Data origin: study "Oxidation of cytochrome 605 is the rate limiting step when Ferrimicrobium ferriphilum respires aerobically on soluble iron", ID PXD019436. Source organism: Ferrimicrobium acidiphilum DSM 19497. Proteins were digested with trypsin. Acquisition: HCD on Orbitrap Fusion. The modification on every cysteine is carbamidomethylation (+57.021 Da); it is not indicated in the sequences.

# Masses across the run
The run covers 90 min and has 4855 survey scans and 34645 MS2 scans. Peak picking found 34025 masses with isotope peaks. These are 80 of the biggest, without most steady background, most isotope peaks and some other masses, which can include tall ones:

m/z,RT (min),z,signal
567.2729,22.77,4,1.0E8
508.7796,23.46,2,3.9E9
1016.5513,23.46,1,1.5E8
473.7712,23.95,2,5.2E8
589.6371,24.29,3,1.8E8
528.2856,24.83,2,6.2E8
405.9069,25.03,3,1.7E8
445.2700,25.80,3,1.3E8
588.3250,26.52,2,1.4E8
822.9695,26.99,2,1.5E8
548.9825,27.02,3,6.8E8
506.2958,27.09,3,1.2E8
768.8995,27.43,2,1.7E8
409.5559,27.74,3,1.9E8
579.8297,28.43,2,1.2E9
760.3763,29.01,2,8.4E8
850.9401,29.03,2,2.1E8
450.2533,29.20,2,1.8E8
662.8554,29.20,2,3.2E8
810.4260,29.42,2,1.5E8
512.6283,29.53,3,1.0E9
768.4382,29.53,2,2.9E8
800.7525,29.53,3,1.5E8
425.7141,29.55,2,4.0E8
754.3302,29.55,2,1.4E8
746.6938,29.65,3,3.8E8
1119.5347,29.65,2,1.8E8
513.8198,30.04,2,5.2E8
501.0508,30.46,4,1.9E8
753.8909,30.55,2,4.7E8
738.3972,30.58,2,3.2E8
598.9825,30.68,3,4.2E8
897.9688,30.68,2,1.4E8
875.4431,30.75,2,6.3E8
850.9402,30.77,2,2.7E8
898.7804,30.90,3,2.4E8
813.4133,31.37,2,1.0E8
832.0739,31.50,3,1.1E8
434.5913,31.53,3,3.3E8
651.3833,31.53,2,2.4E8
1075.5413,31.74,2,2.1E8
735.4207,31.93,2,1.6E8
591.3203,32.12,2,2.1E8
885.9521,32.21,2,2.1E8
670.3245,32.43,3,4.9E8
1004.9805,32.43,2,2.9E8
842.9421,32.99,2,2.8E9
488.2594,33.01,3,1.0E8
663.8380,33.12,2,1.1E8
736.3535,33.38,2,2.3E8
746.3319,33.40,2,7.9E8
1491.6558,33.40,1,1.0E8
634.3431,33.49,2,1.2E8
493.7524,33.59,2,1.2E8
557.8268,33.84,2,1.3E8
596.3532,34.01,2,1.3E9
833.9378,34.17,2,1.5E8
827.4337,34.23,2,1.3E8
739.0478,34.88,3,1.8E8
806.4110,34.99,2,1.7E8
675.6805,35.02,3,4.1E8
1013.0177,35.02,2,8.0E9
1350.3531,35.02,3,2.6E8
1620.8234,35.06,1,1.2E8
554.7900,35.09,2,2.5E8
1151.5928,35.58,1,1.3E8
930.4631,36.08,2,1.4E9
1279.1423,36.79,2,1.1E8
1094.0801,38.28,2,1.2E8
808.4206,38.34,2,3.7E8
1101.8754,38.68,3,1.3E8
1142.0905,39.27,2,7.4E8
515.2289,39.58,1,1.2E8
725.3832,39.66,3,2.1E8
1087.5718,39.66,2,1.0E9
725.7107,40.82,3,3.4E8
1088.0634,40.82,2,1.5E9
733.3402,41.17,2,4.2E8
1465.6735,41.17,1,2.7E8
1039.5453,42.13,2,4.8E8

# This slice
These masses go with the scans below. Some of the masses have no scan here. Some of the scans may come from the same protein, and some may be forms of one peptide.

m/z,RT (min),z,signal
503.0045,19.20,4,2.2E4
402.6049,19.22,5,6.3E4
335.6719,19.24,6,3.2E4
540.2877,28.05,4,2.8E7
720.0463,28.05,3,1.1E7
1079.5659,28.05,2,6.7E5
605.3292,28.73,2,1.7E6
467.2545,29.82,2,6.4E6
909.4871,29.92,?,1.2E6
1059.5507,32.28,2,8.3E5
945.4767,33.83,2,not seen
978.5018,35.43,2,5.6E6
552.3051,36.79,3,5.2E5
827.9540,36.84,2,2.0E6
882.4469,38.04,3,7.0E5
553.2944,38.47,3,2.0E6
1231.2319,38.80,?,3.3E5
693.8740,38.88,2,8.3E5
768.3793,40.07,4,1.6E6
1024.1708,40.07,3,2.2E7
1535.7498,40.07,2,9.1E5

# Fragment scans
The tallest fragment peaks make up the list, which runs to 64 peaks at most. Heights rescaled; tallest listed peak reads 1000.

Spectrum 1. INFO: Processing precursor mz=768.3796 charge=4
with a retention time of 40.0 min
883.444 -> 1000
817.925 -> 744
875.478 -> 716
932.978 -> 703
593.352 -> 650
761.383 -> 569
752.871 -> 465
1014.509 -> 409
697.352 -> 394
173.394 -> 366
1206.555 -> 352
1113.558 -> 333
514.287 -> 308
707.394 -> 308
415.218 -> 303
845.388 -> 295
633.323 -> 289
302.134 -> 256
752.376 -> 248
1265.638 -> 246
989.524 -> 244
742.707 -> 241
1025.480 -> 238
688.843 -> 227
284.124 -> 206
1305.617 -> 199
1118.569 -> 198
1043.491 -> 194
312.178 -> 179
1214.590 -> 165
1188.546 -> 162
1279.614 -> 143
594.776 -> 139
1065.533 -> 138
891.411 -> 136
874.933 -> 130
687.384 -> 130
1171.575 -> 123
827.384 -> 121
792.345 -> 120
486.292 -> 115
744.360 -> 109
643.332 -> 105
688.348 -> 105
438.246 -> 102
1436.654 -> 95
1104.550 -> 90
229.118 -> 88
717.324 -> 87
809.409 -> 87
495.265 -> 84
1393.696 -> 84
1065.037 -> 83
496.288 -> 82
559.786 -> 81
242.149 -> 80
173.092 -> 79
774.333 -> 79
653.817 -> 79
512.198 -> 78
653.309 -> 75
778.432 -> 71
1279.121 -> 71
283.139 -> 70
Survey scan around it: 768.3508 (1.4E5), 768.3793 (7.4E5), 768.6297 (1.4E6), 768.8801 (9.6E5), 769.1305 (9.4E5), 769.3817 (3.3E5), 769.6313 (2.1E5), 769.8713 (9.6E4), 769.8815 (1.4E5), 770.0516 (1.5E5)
Matches:
* ATELVESDPTYVMLQQFENPANPAIHR	firm, 99%
Fragment matches: 312.178 is y2; 593.352 is y5; 707.394 is y6; 778.432 is y7; 875.478 is y8; 438.246 is y8^2; 989.524 is y9; 495.265 is y9^2; 1118.569 is y10; 559.786 is y10^2; 1265.638 is y11; 633.323 is y11^2; 1393.696 is y12; 697.352 is y12^2; 761.383 is y13^2; 817.925 is y14^2; 883.444 is y15^2; 932.978 is y16^2; 1014.509 is y17^2; 1065.037 is y18^2; 1113.558 is y19^2; 742.707 is y19^3; 1214.590 is y21^2; 1279.121 is y22^2; 173.092 is b2; 302.134 is b3; 415.218 is b4; 514.287 is b5; 643.332 is b6; 845.388 is b8; 1043.491 is b10; 1206.555 is b11; 1305.617 is b12; 1436.654 is b13; 688.348 is y12-H2O^2; 688.843 is y12-NH3^2; 752.376 is y13-H2O^2; 752.871 is y13-NH3^2; 809.409 is y14-NH3^2; 874.933 is y15-NH3^2; 1104.550 is y19-H2O^2; 284.124 is b3-H2O; 827.384 is b8-H2O; 1025.480 is b10-H2O; 1188.546 is b11-H2O; 486.292 is a5; 229.118 is internal VE; 242.149 is internal LQ; 283.139 is internal NPA; 1065.533 is y18^2 isotope; 1279.614 is y22^2 isotope

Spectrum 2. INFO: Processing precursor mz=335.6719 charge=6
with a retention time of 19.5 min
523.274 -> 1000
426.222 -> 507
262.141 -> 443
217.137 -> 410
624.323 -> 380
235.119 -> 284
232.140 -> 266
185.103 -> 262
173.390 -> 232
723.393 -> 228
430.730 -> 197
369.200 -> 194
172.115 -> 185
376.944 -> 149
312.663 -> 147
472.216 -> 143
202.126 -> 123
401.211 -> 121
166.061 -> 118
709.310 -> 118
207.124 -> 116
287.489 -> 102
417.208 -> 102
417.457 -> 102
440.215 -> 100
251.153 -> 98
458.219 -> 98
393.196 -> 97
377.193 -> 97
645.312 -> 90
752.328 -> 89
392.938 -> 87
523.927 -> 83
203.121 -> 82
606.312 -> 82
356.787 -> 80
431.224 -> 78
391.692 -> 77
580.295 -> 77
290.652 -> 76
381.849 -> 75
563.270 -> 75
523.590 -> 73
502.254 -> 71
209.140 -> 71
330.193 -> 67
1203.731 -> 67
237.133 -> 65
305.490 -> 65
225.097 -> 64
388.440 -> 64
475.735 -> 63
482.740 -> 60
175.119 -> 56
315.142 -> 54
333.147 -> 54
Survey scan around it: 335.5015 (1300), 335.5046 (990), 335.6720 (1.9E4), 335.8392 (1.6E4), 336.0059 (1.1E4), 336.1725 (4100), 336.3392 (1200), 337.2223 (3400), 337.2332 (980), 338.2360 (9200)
Matches:
* VMLPHSSM(ox)HLHVTPGHGR	fair, 65%
* VM(ox)LPHSSMHLHVTPGHGR	speculative, 35%
The peaks do not settle the modification site.
Fragment matches (top candidate): 175.119 is y1; 232.140 is y2; 369.200 is y3; 185.103 is y3^2; 426.222 is y4; 523.274 is y5; 262.141 is y5^2; 624.323 is y6; 312.663 is y6^2; 723.393 is y7; 430.730 is y8^2; 287.489 is y8^3; 523.590 is y14^3; 606.312 is y6-H2O; 203.121 is a2; 207.124 is internal PH-CO; 209.140 is internal HV-CO; 225.097 is internal HS; 235.119 is internal PH; 237.133 is internal HV; 251.153 is internal HL; 523.927 is y14^3 isotope

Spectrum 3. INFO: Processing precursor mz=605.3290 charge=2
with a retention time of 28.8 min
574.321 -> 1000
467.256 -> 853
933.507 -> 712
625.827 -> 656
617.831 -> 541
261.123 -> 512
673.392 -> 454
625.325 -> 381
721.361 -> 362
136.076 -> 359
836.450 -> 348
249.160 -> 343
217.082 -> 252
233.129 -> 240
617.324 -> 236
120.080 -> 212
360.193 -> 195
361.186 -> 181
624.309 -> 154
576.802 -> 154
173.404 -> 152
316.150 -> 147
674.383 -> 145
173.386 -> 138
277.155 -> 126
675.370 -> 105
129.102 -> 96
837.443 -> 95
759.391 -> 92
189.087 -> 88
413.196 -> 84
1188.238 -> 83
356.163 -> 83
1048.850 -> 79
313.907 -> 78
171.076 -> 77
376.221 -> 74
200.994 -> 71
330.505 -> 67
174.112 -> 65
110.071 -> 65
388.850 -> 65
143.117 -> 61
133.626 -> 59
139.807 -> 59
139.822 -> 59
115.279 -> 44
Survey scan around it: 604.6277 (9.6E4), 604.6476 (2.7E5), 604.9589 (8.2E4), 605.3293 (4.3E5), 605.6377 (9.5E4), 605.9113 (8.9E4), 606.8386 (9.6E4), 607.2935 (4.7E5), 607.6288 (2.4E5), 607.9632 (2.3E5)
Matches:
* YLPYVPTAGTK	firm, 99%
Fragment matches: 376.221 is y4; 574.321 is y6; 673.392 is y7; 836.450 is y8; 933.507 is y9; 467.256 is y9^2; 277.155 is b2; 129.102 is y1-H2O; 249.160 is a2; 233.129 is internal PY-CO; 261.123 is internal PY; 360.193 is internal PYV; 136.076 is imm(Y)

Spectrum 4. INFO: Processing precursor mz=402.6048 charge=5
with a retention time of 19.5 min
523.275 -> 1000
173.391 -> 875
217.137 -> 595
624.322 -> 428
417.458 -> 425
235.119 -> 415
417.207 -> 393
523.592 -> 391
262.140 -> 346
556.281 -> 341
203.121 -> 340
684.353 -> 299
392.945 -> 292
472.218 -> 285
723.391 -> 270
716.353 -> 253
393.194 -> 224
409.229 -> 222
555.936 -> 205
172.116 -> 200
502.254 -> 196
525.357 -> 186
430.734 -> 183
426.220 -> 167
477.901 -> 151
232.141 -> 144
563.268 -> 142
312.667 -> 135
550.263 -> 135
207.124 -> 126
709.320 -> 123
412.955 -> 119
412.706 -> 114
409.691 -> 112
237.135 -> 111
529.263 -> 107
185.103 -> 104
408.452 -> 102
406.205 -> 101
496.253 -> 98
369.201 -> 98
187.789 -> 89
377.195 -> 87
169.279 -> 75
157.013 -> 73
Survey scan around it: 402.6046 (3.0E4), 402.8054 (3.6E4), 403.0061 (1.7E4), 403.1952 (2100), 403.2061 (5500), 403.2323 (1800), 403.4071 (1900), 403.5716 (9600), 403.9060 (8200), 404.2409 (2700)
Matches:
* VMLPHSSM(ox)HLHVTPGHGR	good, 95%
* VM(ox)LPHSSMHLHVTPGHGR	speculative, 5%
The peaks do not settle the modification site.
Fragment matches (top candidate): 232.141 is y2; 369.201 is y3; 185.103 is y3^2; 426.220 is y4; 523.275 is y5; 262.140 is y5^2; 624.322 is y6; 312.667 is y6^2; 723.391 is y7; 430.734 is y8^2; 716.353 is y13^2; 477.901 is y13^3; 523.592 is y14^3; 555.936 is y15^3; 496.253 is b13^3; 684.353 is y13-CH4SO^2; 203.121 is a2

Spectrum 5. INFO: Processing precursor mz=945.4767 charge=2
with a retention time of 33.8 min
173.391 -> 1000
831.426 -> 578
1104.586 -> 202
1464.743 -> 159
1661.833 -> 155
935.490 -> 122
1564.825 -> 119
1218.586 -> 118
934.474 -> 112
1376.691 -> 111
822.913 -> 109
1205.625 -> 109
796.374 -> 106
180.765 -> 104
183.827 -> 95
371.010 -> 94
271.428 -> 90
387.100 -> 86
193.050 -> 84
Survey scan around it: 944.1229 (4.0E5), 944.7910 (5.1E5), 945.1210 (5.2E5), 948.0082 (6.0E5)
Matches:
* VEPTSGNTGIALAMVCAAK	good, 90%
Fragment matches: 934.474 is y9; 1104.586 is y11; 1205.625 is y12; 1376.691 is y14; 1661.833 is y17; 831.426 is y17^2; 822.913 is y17-NH3^2

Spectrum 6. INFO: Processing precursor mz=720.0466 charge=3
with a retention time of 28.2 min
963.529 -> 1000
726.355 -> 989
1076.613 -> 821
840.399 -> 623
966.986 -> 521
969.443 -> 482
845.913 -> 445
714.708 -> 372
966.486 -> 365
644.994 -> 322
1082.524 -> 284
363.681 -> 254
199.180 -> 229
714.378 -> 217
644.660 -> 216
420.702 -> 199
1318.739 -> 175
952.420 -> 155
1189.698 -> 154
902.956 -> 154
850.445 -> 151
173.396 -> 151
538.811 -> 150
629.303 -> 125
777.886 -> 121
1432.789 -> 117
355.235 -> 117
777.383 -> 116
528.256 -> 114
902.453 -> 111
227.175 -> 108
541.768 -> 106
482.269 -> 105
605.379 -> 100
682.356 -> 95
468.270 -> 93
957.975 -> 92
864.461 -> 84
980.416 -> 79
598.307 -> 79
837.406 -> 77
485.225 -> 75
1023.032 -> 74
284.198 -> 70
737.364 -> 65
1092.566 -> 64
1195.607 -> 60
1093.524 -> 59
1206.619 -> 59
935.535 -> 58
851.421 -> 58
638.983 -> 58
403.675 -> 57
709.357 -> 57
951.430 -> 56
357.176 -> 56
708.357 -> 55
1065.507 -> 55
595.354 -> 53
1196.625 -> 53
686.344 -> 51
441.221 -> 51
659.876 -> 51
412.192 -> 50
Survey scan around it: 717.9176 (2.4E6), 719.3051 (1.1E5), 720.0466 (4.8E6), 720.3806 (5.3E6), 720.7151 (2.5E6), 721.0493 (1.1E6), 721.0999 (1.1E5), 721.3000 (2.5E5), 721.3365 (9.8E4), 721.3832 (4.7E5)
Matches:
* LLGAIHSDGVILENPTSHER	firm, 99%
Fragment matches: 441.221 is y3; 528.256 is y4; 629.303 is y5; 726.355 is y6; 363.681 is y6^2; 840.399 is y7; 420.702 is y7^2; 969.443 is y8; 485.225 is y8^2; 1082.524 is y9; 541.768 is y9^2; 1195.607 is y10; 598.307 is y10^2; 777.383 is y14^2; 845.913 is y15^2; 902.453 is y16^2; 966.486 is y18^2; 644.660 is y18^3; 1023.032 is y19^2; 682.356 is y19^3; 227.175 is b2; 284.198 is b3; 355.235 is b4; 605.379 is b6; 864.461 is b9; 963.529 is b10; 482.269 is b10^2; 1076.613 is b11; 538.811 is b11^2; 1189.698 is b12; 595.354 is b12^2; 1318.739 is b13; 659.876 is b13^2; 1432.789 is b14; 412.192 is y7-NH3^2; 951.430 is y8-H2O; 952.420 is y8-NH3; 1065.507 is y9-NH3; 837.406 is y15-NH3^2; 957.975 is y18-NH3^2; 199.180 is a2; 935.535 is a10; 714.378 is precursor-NH3^3; 357.176 is internal LEN; 644.994 is y18^3 isotope; 714.708 is precursor-NH3^3 isotope; 777.886 is y14^2 isotope; 902.956 is y16^2 isotope; 966.986 is y18^2 isotope

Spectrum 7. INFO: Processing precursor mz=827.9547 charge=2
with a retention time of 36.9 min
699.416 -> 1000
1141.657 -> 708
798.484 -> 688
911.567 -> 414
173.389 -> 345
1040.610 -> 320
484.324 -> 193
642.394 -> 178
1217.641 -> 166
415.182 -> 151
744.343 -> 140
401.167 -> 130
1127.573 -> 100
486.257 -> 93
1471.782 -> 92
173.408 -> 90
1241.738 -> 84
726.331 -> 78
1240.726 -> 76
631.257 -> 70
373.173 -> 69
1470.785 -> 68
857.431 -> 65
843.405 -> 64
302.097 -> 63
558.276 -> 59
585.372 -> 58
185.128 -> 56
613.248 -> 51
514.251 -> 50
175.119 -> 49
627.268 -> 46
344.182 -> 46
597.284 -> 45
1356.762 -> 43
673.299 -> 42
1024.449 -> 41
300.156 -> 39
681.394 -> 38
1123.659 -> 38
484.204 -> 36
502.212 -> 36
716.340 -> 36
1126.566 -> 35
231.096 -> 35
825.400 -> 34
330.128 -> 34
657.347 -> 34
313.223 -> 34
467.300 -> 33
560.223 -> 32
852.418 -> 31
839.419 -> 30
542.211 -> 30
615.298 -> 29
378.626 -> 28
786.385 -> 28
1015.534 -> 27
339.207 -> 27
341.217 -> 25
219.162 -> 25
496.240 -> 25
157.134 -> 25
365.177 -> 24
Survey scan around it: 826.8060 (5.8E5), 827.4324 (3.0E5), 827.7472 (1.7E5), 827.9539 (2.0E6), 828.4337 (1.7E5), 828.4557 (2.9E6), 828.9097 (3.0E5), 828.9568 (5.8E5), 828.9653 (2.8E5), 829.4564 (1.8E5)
Matches:
* IADDVTQ(deam)LVGGTPLVR	firm, 99%
Fragment matches: 175.119 is y1; 484.324 is y4; 585.372 is y5; 642.394 is y6; 699.416 is y7; 798.484 is y8; 911.567 is y9; 1040.610 is y10; 1141.657 is y11; 1240.726 is y12; 1470.785 is y14; 185.128 is b2; 300.156 is b3; 415.182 is b4; 514.251 is b5; 615.298 is b6; 744.343 is b7; 857.431 is b8; 467.300 is y4-NH3; 496.240 is b5-H2O; 597.284 is b6-H2O; 726.331 is b7-H2O; 839.419 is b8-H2O; 157.134 is a2; 486.257 is a5; 231.096 is internal TQ(deam); 302.097 is internal ADD; 330.128 is internal DDV; 344.182 is internal TQ(deam)L; 401.167 is internal ADDV; 1241.738 is y12 isotope; 1471.782 is y14 isotope

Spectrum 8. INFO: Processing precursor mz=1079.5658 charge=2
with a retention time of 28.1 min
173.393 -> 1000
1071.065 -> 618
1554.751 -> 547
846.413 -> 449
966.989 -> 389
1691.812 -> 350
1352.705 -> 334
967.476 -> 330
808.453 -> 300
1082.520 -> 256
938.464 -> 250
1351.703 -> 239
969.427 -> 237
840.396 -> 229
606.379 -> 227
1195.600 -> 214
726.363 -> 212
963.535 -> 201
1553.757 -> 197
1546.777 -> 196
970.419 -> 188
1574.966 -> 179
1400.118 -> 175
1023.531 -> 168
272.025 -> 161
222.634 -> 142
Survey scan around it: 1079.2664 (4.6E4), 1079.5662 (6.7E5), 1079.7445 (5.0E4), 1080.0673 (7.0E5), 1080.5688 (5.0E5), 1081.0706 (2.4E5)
The same neutral mass as scan 6, in a different charge state and at about the same time. The peaks in common include scan 6's b10, y6, y7, y8, y9 and y10.
Matches:
* LLGAIHSDGVILENPTSHER	good, 90%
Fragment matches: 726.363 is y6; 840.396 is y7; 969.427 is y8; 1082.520 is y9; 1195.600 is y10; 1351.703 is y12; 1553.757 is y14; 963.535 is b10; 1071.065 is precursor-NH3^2; 1352.705 is y12 isotope

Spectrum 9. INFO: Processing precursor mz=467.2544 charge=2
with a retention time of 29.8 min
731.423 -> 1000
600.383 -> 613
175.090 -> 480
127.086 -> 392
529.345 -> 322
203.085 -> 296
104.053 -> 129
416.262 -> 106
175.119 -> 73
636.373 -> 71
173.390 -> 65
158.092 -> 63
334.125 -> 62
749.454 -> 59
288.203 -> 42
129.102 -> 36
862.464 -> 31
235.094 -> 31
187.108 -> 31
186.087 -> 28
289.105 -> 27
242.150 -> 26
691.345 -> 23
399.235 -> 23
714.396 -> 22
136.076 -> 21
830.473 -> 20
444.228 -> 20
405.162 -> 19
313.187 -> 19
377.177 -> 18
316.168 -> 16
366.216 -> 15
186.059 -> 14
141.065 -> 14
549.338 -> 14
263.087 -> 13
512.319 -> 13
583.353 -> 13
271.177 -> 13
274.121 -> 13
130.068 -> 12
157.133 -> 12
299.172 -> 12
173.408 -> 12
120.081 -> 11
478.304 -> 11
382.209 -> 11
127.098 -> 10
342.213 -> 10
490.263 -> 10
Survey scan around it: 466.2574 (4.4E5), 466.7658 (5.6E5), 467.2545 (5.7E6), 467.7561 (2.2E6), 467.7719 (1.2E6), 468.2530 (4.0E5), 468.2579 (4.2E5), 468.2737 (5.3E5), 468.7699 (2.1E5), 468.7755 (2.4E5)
Matches:
* AMMALQLR	firm, 99%
Fragment matches: 175.119 is y1; 288.203 is y2; 416.262 is y3; 529.345 is y4; 600.383 is y5; 731.423 is y6; 366.216 is y6^2; 862.464 is y7; 203.085 is b2; 334.125 is b3; 405.162 is b4; 158.092 is y1-NH3; 271.177 is y2-NH3; 399.235 is y3-NH3; 512.319 is y4-NH3; 583.353 is y5-NH3; 714.396 is y6-NH3; 175.090 is a2; 235.094 is internal MM-CO; 242.150 is internal LQ; 263.087 is internal MM; 313.187 is internal ALQ; 316.168 is internal MAL; 444.228 is internal MALQ; 104.053 is imm(M)
Probable co-eluting peptide: NALSAAFIK (2+), giving 186.087 is b2; 299.172 is b3; 478.304 is y4; 549.338 is y5; 636.373 is y6; 749.454 is y7

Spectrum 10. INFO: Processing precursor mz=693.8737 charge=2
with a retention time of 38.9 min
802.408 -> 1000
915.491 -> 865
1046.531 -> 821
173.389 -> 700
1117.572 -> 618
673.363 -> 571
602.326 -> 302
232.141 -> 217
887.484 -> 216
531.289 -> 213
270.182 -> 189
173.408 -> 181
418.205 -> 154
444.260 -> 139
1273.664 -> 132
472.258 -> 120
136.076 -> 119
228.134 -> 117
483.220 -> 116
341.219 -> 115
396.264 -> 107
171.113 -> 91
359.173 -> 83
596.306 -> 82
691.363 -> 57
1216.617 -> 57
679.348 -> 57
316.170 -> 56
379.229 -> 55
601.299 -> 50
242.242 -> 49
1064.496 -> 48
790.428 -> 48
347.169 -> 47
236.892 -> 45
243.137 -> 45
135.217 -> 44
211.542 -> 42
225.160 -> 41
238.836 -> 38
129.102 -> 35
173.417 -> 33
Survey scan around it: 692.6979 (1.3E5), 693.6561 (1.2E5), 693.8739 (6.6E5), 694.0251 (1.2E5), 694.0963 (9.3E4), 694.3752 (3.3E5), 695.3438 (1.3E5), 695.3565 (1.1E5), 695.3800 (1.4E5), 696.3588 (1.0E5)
Matches:
* IGVAMLEAAIADGR	firm, 99%
Fragment matches: 232.141 is y2; 347.169 is y3; 418.205 is y4; 531.289 is y5; 602.326 is y6; 673.363 is y7; 802.408 is y8; 915.491 is y9; 1046.531 is y10; 1117.572 is y11; 1273.664 is y13; 171.113 is b2; 270.182 is b3; 341.219 is b4; 472.258 is b5; 228.134 is internal GVA; 316.170 is internal AML; 359.173 is internal GVAM

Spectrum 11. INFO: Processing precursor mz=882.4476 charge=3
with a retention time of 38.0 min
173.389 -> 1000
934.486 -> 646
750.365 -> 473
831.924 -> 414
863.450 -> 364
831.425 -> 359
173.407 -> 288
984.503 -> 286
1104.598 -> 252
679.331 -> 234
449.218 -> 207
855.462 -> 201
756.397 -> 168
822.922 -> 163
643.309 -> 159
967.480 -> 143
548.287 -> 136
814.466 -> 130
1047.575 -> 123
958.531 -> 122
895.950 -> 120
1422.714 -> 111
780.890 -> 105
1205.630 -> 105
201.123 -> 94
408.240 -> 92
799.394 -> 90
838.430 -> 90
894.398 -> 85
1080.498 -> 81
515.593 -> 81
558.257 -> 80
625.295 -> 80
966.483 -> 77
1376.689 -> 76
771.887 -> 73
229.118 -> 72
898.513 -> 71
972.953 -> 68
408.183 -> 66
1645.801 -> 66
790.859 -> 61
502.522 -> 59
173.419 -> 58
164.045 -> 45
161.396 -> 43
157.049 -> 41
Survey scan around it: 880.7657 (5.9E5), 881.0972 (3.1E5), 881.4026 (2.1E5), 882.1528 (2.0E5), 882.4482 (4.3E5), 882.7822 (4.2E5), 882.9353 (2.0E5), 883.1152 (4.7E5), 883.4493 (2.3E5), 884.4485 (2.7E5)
Matches:
* VN(deam)QNSVIVEPTSGNTGIALAMVCAAK	tentative, 40%
* VNQN(deam)SVIVEPTSGNTGIALAMVCAAK	speculative, 35%
* VNQ(deam)NSVIVEPTSGNTGIALAMVCAAK	speculative, 25%
The peaks do not settle the modification site.
Fragment matches (top candidate): 449.218 is y4; 548.287 is y5; 679.331 is y6; 750.365 is y7; 863.450 is y8; 934.486 is y9; 1047.575 is y10; 1104.598 is y11; 1205.630 is y12; 1376.689 is y14; 831.425 is y17^2; 895.950 is y18^2; 643.309 is b6; 756.397 is b7; 855.462 is b8; 984.503 is b9; 201.123 is y2-NH3; 822.922 is y17-NH3^2; 625.295 is b6-H2O; 838.430 is b8-NH3; 966.483 is b9-H2O; 967.480 is b9-NH3; 1422.714 is b14-H2O; 229.118 is internal VE; 558.257 is internal PTSGNT; 831.924 is y17^2 isotope

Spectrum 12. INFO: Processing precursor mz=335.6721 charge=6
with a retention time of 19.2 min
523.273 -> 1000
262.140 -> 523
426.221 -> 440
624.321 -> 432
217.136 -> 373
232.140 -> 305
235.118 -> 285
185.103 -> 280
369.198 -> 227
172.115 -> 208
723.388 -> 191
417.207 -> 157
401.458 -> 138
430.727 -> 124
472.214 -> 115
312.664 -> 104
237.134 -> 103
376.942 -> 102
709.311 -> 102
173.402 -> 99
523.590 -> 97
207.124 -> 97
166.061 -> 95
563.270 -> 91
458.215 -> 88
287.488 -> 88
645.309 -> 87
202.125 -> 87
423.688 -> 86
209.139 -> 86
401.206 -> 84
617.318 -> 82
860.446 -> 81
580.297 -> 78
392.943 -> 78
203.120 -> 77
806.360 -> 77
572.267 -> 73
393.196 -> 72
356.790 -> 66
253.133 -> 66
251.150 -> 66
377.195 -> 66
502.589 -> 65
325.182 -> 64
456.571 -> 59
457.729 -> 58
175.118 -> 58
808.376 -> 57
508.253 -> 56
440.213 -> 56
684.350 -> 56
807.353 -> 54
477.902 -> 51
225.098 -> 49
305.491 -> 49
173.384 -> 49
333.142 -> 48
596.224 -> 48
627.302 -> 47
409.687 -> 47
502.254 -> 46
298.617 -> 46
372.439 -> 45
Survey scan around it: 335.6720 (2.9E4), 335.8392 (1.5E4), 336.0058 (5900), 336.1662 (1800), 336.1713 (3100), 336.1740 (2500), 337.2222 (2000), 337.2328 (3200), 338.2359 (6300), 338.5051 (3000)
Same neutral mass as scan 4, in a different charge state and at about the same time. The peaks in common include that scan's y5, y5^2, y6, y6^2, y7, y8^2, y13^3 and y14^3.
Matches:
* VMLPHSSM(ox)HLHVTPGHGR	fair, 65%
* VM(ox)LPHSSMHLHVTPGHGR	speculative, 30%
The peaks do not settle the modification site.
Fragment matches (top candidate): 175.118 is y1; 232.140 is y2; 369.198 is y3; 185.103 is y3^2; 426.221 is y4; 523.273 is y5; 262.140 is y5^2; 624.321 is y6; 312.664 is y6^2; 723.388 is y7; 860.446 is y8; 430.727 is y8^2; 287.488 is y8^3; 325.182 is y9^3; 477.902 is y13^3; 523.590 is y14^3; 203.120 is a2; 207.124 is internal PH-CO; 209.139 is internal HV-CO; 225.098 is internal HS; 235.118 is internal PH; 237.134 is internal HV; 251.150 is internal HL

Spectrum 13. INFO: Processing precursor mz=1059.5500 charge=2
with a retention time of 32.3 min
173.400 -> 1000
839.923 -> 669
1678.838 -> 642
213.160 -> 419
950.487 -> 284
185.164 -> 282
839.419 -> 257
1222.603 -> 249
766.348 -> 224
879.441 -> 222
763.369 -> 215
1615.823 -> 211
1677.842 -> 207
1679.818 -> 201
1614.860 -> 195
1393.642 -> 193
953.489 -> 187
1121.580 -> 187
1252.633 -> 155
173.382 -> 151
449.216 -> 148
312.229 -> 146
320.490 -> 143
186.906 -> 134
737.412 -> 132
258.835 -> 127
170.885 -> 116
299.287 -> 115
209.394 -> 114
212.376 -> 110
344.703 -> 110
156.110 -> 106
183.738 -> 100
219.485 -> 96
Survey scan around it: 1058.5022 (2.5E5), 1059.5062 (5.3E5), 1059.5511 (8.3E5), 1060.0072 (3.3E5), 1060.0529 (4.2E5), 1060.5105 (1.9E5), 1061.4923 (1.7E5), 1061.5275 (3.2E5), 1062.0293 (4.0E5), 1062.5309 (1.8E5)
Matches:
* VIVEPTSGNTGIALAM(ox)VCAAK	good, 90%
Fragment matches: 449.216 is y4; 766.348 is y7; 879.441 is y8; 950.487 is y9; 1677.842 is y17; 839.419 is y17^2; 953.489 is y19^2; 213.160 is b2; 312.229 is b3; 185.164 is a2

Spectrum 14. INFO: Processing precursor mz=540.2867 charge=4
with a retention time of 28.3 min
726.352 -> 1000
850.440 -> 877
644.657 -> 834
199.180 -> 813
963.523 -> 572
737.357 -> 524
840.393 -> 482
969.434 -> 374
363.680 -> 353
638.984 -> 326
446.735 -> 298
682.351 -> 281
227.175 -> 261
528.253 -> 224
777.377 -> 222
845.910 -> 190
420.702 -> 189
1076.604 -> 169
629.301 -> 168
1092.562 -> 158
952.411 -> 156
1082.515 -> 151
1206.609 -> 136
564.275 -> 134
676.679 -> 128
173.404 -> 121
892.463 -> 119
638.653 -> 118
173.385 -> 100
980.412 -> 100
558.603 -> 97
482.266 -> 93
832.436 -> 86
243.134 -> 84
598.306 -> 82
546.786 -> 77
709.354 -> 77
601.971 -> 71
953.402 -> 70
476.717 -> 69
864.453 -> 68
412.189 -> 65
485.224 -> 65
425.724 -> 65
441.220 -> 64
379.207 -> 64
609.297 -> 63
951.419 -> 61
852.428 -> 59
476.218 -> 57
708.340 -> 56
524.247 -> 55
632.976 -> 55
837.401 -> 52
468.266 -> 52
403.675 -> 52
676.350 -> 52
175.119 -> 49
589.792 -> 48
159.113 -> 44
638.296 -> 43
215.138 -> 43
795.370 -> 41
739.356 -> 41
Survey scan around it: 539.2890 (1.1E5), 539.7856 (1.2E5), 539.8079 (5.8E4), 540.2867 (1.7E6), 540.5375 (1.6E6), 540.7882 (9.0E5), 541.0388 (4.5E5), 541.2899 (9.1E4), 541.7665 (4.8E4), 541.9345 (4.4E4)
The same neutral mass as scan 6, at another charge and at about the same time. Shared peaks include that scan's y8, y8^2, y9, y10^2, y14^2, y15^2, y18^3 and y19^3.
Matches:
* LLGAIHSDGVILENPTSHER	firm, 99%
Fragment matches: 175.119 is y1; 441.220 is y3; 528.253 is y4; 629.301 is y5; 726.352 is y6; 363.680 is y6^2; 840.393 is y7; 420.702 is y7^2; 969.434 is y8; 485.224 is y8^2; 1082.515 is y9; 598.306 is y10^2; 676.350 is y12^2; 777.377 is y14^2; 845.910 is y15^2; 564.275 is y15^3; 601.971 is y16^3; 644.657 is y18^3; 682.351 is y19^3; 227.175 is b2; 864.453 is b9; 963.523 is b10; 482.266 is b10^2; 1076.604 is b11; 708.340 is y6-H2O; 412.189 is y7-NH3^2; 951.419 is y8-H2O; 952.411 is y8-NH3; 476.218 is y8-H2O^2; 589.792 is y10-NH3^2; 837.401 is y15-NH3^2; 199.180 is a2; 215.138 is internal LE-CO; 243.134 is internal LE; 379.207 is internal GAIH; 476.717 is y8-H2O^2 isotope

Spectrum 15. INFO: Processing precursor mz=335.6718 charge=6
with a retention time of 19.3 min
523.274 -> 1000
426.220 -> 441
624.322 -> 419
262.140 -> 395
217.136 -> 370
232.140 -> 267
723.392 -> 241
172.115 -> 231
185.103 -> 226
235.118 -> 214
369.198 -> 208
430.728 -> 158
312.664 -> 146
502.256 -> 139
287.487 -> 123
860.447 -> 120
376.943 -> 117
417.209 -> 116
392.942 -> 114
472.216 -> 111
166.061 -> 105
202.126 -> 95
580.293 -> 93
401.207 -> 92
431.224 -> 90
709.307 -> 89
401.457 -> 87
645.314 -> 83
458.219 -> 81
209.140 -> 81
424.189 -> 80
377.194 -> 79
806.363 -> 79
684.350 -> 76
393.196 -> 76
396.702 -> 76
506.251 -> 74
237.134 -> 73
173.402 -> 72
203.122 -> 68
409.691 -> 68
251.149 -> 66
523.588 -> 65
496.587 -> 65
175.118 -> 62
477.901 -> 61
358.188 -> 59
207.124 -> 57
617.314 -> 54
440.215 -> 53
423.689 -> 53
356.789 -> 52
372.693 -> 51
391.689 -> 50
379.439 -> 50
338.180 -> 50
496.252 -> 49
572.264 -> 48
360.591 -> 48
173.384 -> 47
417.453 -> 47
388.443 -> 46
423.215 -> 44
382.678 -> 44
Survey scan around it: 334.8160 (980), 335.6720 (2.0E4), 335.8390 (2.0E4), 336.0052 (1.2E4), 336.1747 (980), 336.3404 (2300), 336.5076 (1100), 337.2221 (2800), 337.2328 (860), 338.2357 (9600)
Same neutral mass as scan 4, at another charge and at about the same time. Recurring here: scan 4's y5, y5^2, y6, y6^2, y7, y8^2, y13^3 and y14^3.
Matches:
* VMLPHSSM(ox)HLHVTPGHGR	fair, 65%
* VM(ox)LPHSSMHLHVTPGHGR	speculative, 30%
The peaks do not settle the modification site.
Fragment matches (top candidate): 175.118 is y1; 232.140 is y2; 369.198 is y3; 185.103 is y3^2; 426.220 is y4; 523.274 is y5; 262.140 is y5^2; 624.322 is y6; 312.664 is y6^2; 723.392 is y7; 860.447 is y8; 430.728 is y8^2; 287.487 is y8^3; 477.901 is y13^3; 523.588 is y14^3; 496.252 is b13^3; 506.251 is y5-NH3; 203.122 is a2; 207.124 is internal PH-CO; 209.140 is internal HV-CO; 235.118 is internal PH; 237.134 is internal HV; 251.149 is internal HL; 338.180 is internal HVT; 496.587 is b13^3 isotope

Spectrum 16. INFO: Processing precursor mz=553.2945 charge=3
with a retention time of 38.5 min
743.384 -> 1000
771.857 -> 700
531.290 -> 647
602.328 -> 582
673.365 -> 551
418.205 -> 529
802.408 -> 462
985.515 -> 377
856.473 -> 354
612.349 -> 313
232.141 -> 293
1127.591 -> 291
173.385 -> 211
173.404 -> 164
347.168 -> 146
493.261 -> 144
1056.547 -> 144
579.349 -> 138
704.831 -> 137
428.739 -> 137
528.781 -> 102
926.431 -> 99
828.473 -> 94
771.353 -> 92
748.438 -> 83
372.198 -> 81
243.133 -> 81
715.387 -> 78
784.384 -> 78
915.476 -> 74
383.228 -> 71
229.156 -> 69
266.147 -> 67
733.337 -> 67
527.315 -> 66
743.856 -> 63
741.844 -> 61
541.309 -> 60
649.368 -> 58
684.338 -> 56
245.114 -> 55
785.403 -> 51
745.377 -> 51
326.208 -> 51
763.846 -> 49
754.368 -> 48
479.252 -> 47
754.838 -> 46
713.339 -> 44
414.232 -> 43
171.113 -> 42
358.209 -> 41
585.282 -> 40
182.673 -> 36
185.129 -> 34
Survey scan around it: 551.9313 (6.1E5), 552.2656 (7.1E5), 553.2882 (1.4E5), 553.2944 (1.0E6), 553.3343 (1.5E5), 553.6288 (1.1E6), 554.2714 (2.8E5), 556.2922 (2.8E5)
Against scan 10, this peptide measures about 271.13 Da heavier. Recurring here: that scan's y2, y3, y4, y5, y6, y7 and y8. Moved by the same mass: scan 10's b3 to 541.309 (b5 here), b4 to 612.349 (b6 here), b5 to 743.384 (b7 here).
Matches:
* DRIGVAMLEAAIADGR	firm, 99%
Fragment matches: 232.141 is y2; 347.168 is y3; 418.205 is y4; 531.290 is y5; 266.147 is y5^2; 602.328 is y6; 673.365 is y7; 802.408 is y8; 541.309 is b5; 612.349 is b6; 743.384 is b7; 372.198 is b7^2; 856.473 is b8; 428.739 is b8^2; 985.515 is b9; 493.261 is b9^2; 1056.547 is b10; 528.781 is b10^2; 1127.591 is b11; 828.473 is a8; 171.113 is internal IG; 185.129 is internal AI; 243.133 is internal LE

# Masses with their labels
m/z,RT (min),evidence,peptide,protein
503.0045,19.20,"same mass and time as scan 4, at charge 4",VMLPHSSM(ox)HLHVTPGHGR (site uncertain),IgGFc-binding protein N-terminal domain-containing protein (A0A0D8FYY6)
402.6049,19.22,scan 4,VMLPHSSM(ox)HLHVTPGHGR (site uncertain),IgGFc-binding protein N-terminal domain-containing protein (A0A0D8FYY6)
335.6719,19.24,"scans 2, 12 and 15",VMLPHSSM(ox)HLHVTPGHGR (site uncertain),IgGFc-binding protein N-terminal domain-containing protein (A0A0D8FYY6)
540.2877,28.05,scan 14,LLGAIHSDGVILENPTSHER,IgGFc-binding protein N-terminal domain-containing protein (A0A0D8FYY6)
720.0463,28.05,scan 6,LLGAIHSDGVILENPTSHER,IgGFc-binding protein N-terminal domain-containing protein (A0A0D8FYY6)
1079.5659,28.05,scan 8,LLGAIHSDGVILENPTSHER,IgGFc-binding protein N-terminal domain-containing protein (A0A0D8FYY6)
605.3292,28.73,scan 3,YLPYVPTAGTK,IgGFc-binding protein N-terminal domain-containing protein (A0A0D8FYY6)
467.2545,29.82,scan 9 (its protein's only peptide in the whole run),AMMALQLR,clcD1 (rests on one peptide)
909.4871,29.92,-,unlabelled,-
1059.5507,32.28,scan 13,VIVEPTSGNTGIALAM(ox)VCAAK,cysK1
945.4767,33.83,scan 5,VEPTSGNTGIALAMVCAAK,cysK1
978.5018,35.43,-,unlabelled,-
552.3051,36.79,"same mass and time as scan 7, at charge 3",IADDVTQ(deam)LVGGTPLVR,cysK1
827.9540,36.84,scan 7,IADDVTQ(deam)LVGGTPLVR,cysK1
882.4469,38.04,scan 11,VN(deam)QNSVIVEPTSGNTGIALAMVCAAK (site uncertain),cysK1
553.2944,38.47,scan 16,DRIGVAMLEAAIADGR,cysK1
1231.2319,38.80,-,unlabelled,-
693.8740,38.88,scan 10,IGVAMLEAAIADGR,cysK1
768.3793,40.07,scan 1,ATELVESDPTYVMLQQFENPANPAIHR,cysK1
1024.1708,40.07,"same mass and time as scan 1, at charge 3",ATELVESDPTYVMLQQFENPANPAIHR,cysK1
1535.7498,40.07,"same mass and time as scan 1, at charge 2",ATELVESDPTYVMLQQFENPANPAIHR,cysK1

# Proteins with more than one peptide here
- Scans 1, 5, 7, 10, 11, 13 and 16: 7 peptides of Cysteine synthase (cysK1, A0A0D8FRU4). These scans cover residues 3-18, 45-86 and 129-155 of its 310 residues.
- Scans 2, 3, 4, 6, 8, 12, 14 and 15: 3 peptides of IgGFc-binding protein N-terminal domain-containing protein (FEAC_00790, A0A0D8FYY6). These scans cover residues 45-64, 80-97 and 236-246 of its 436 residues.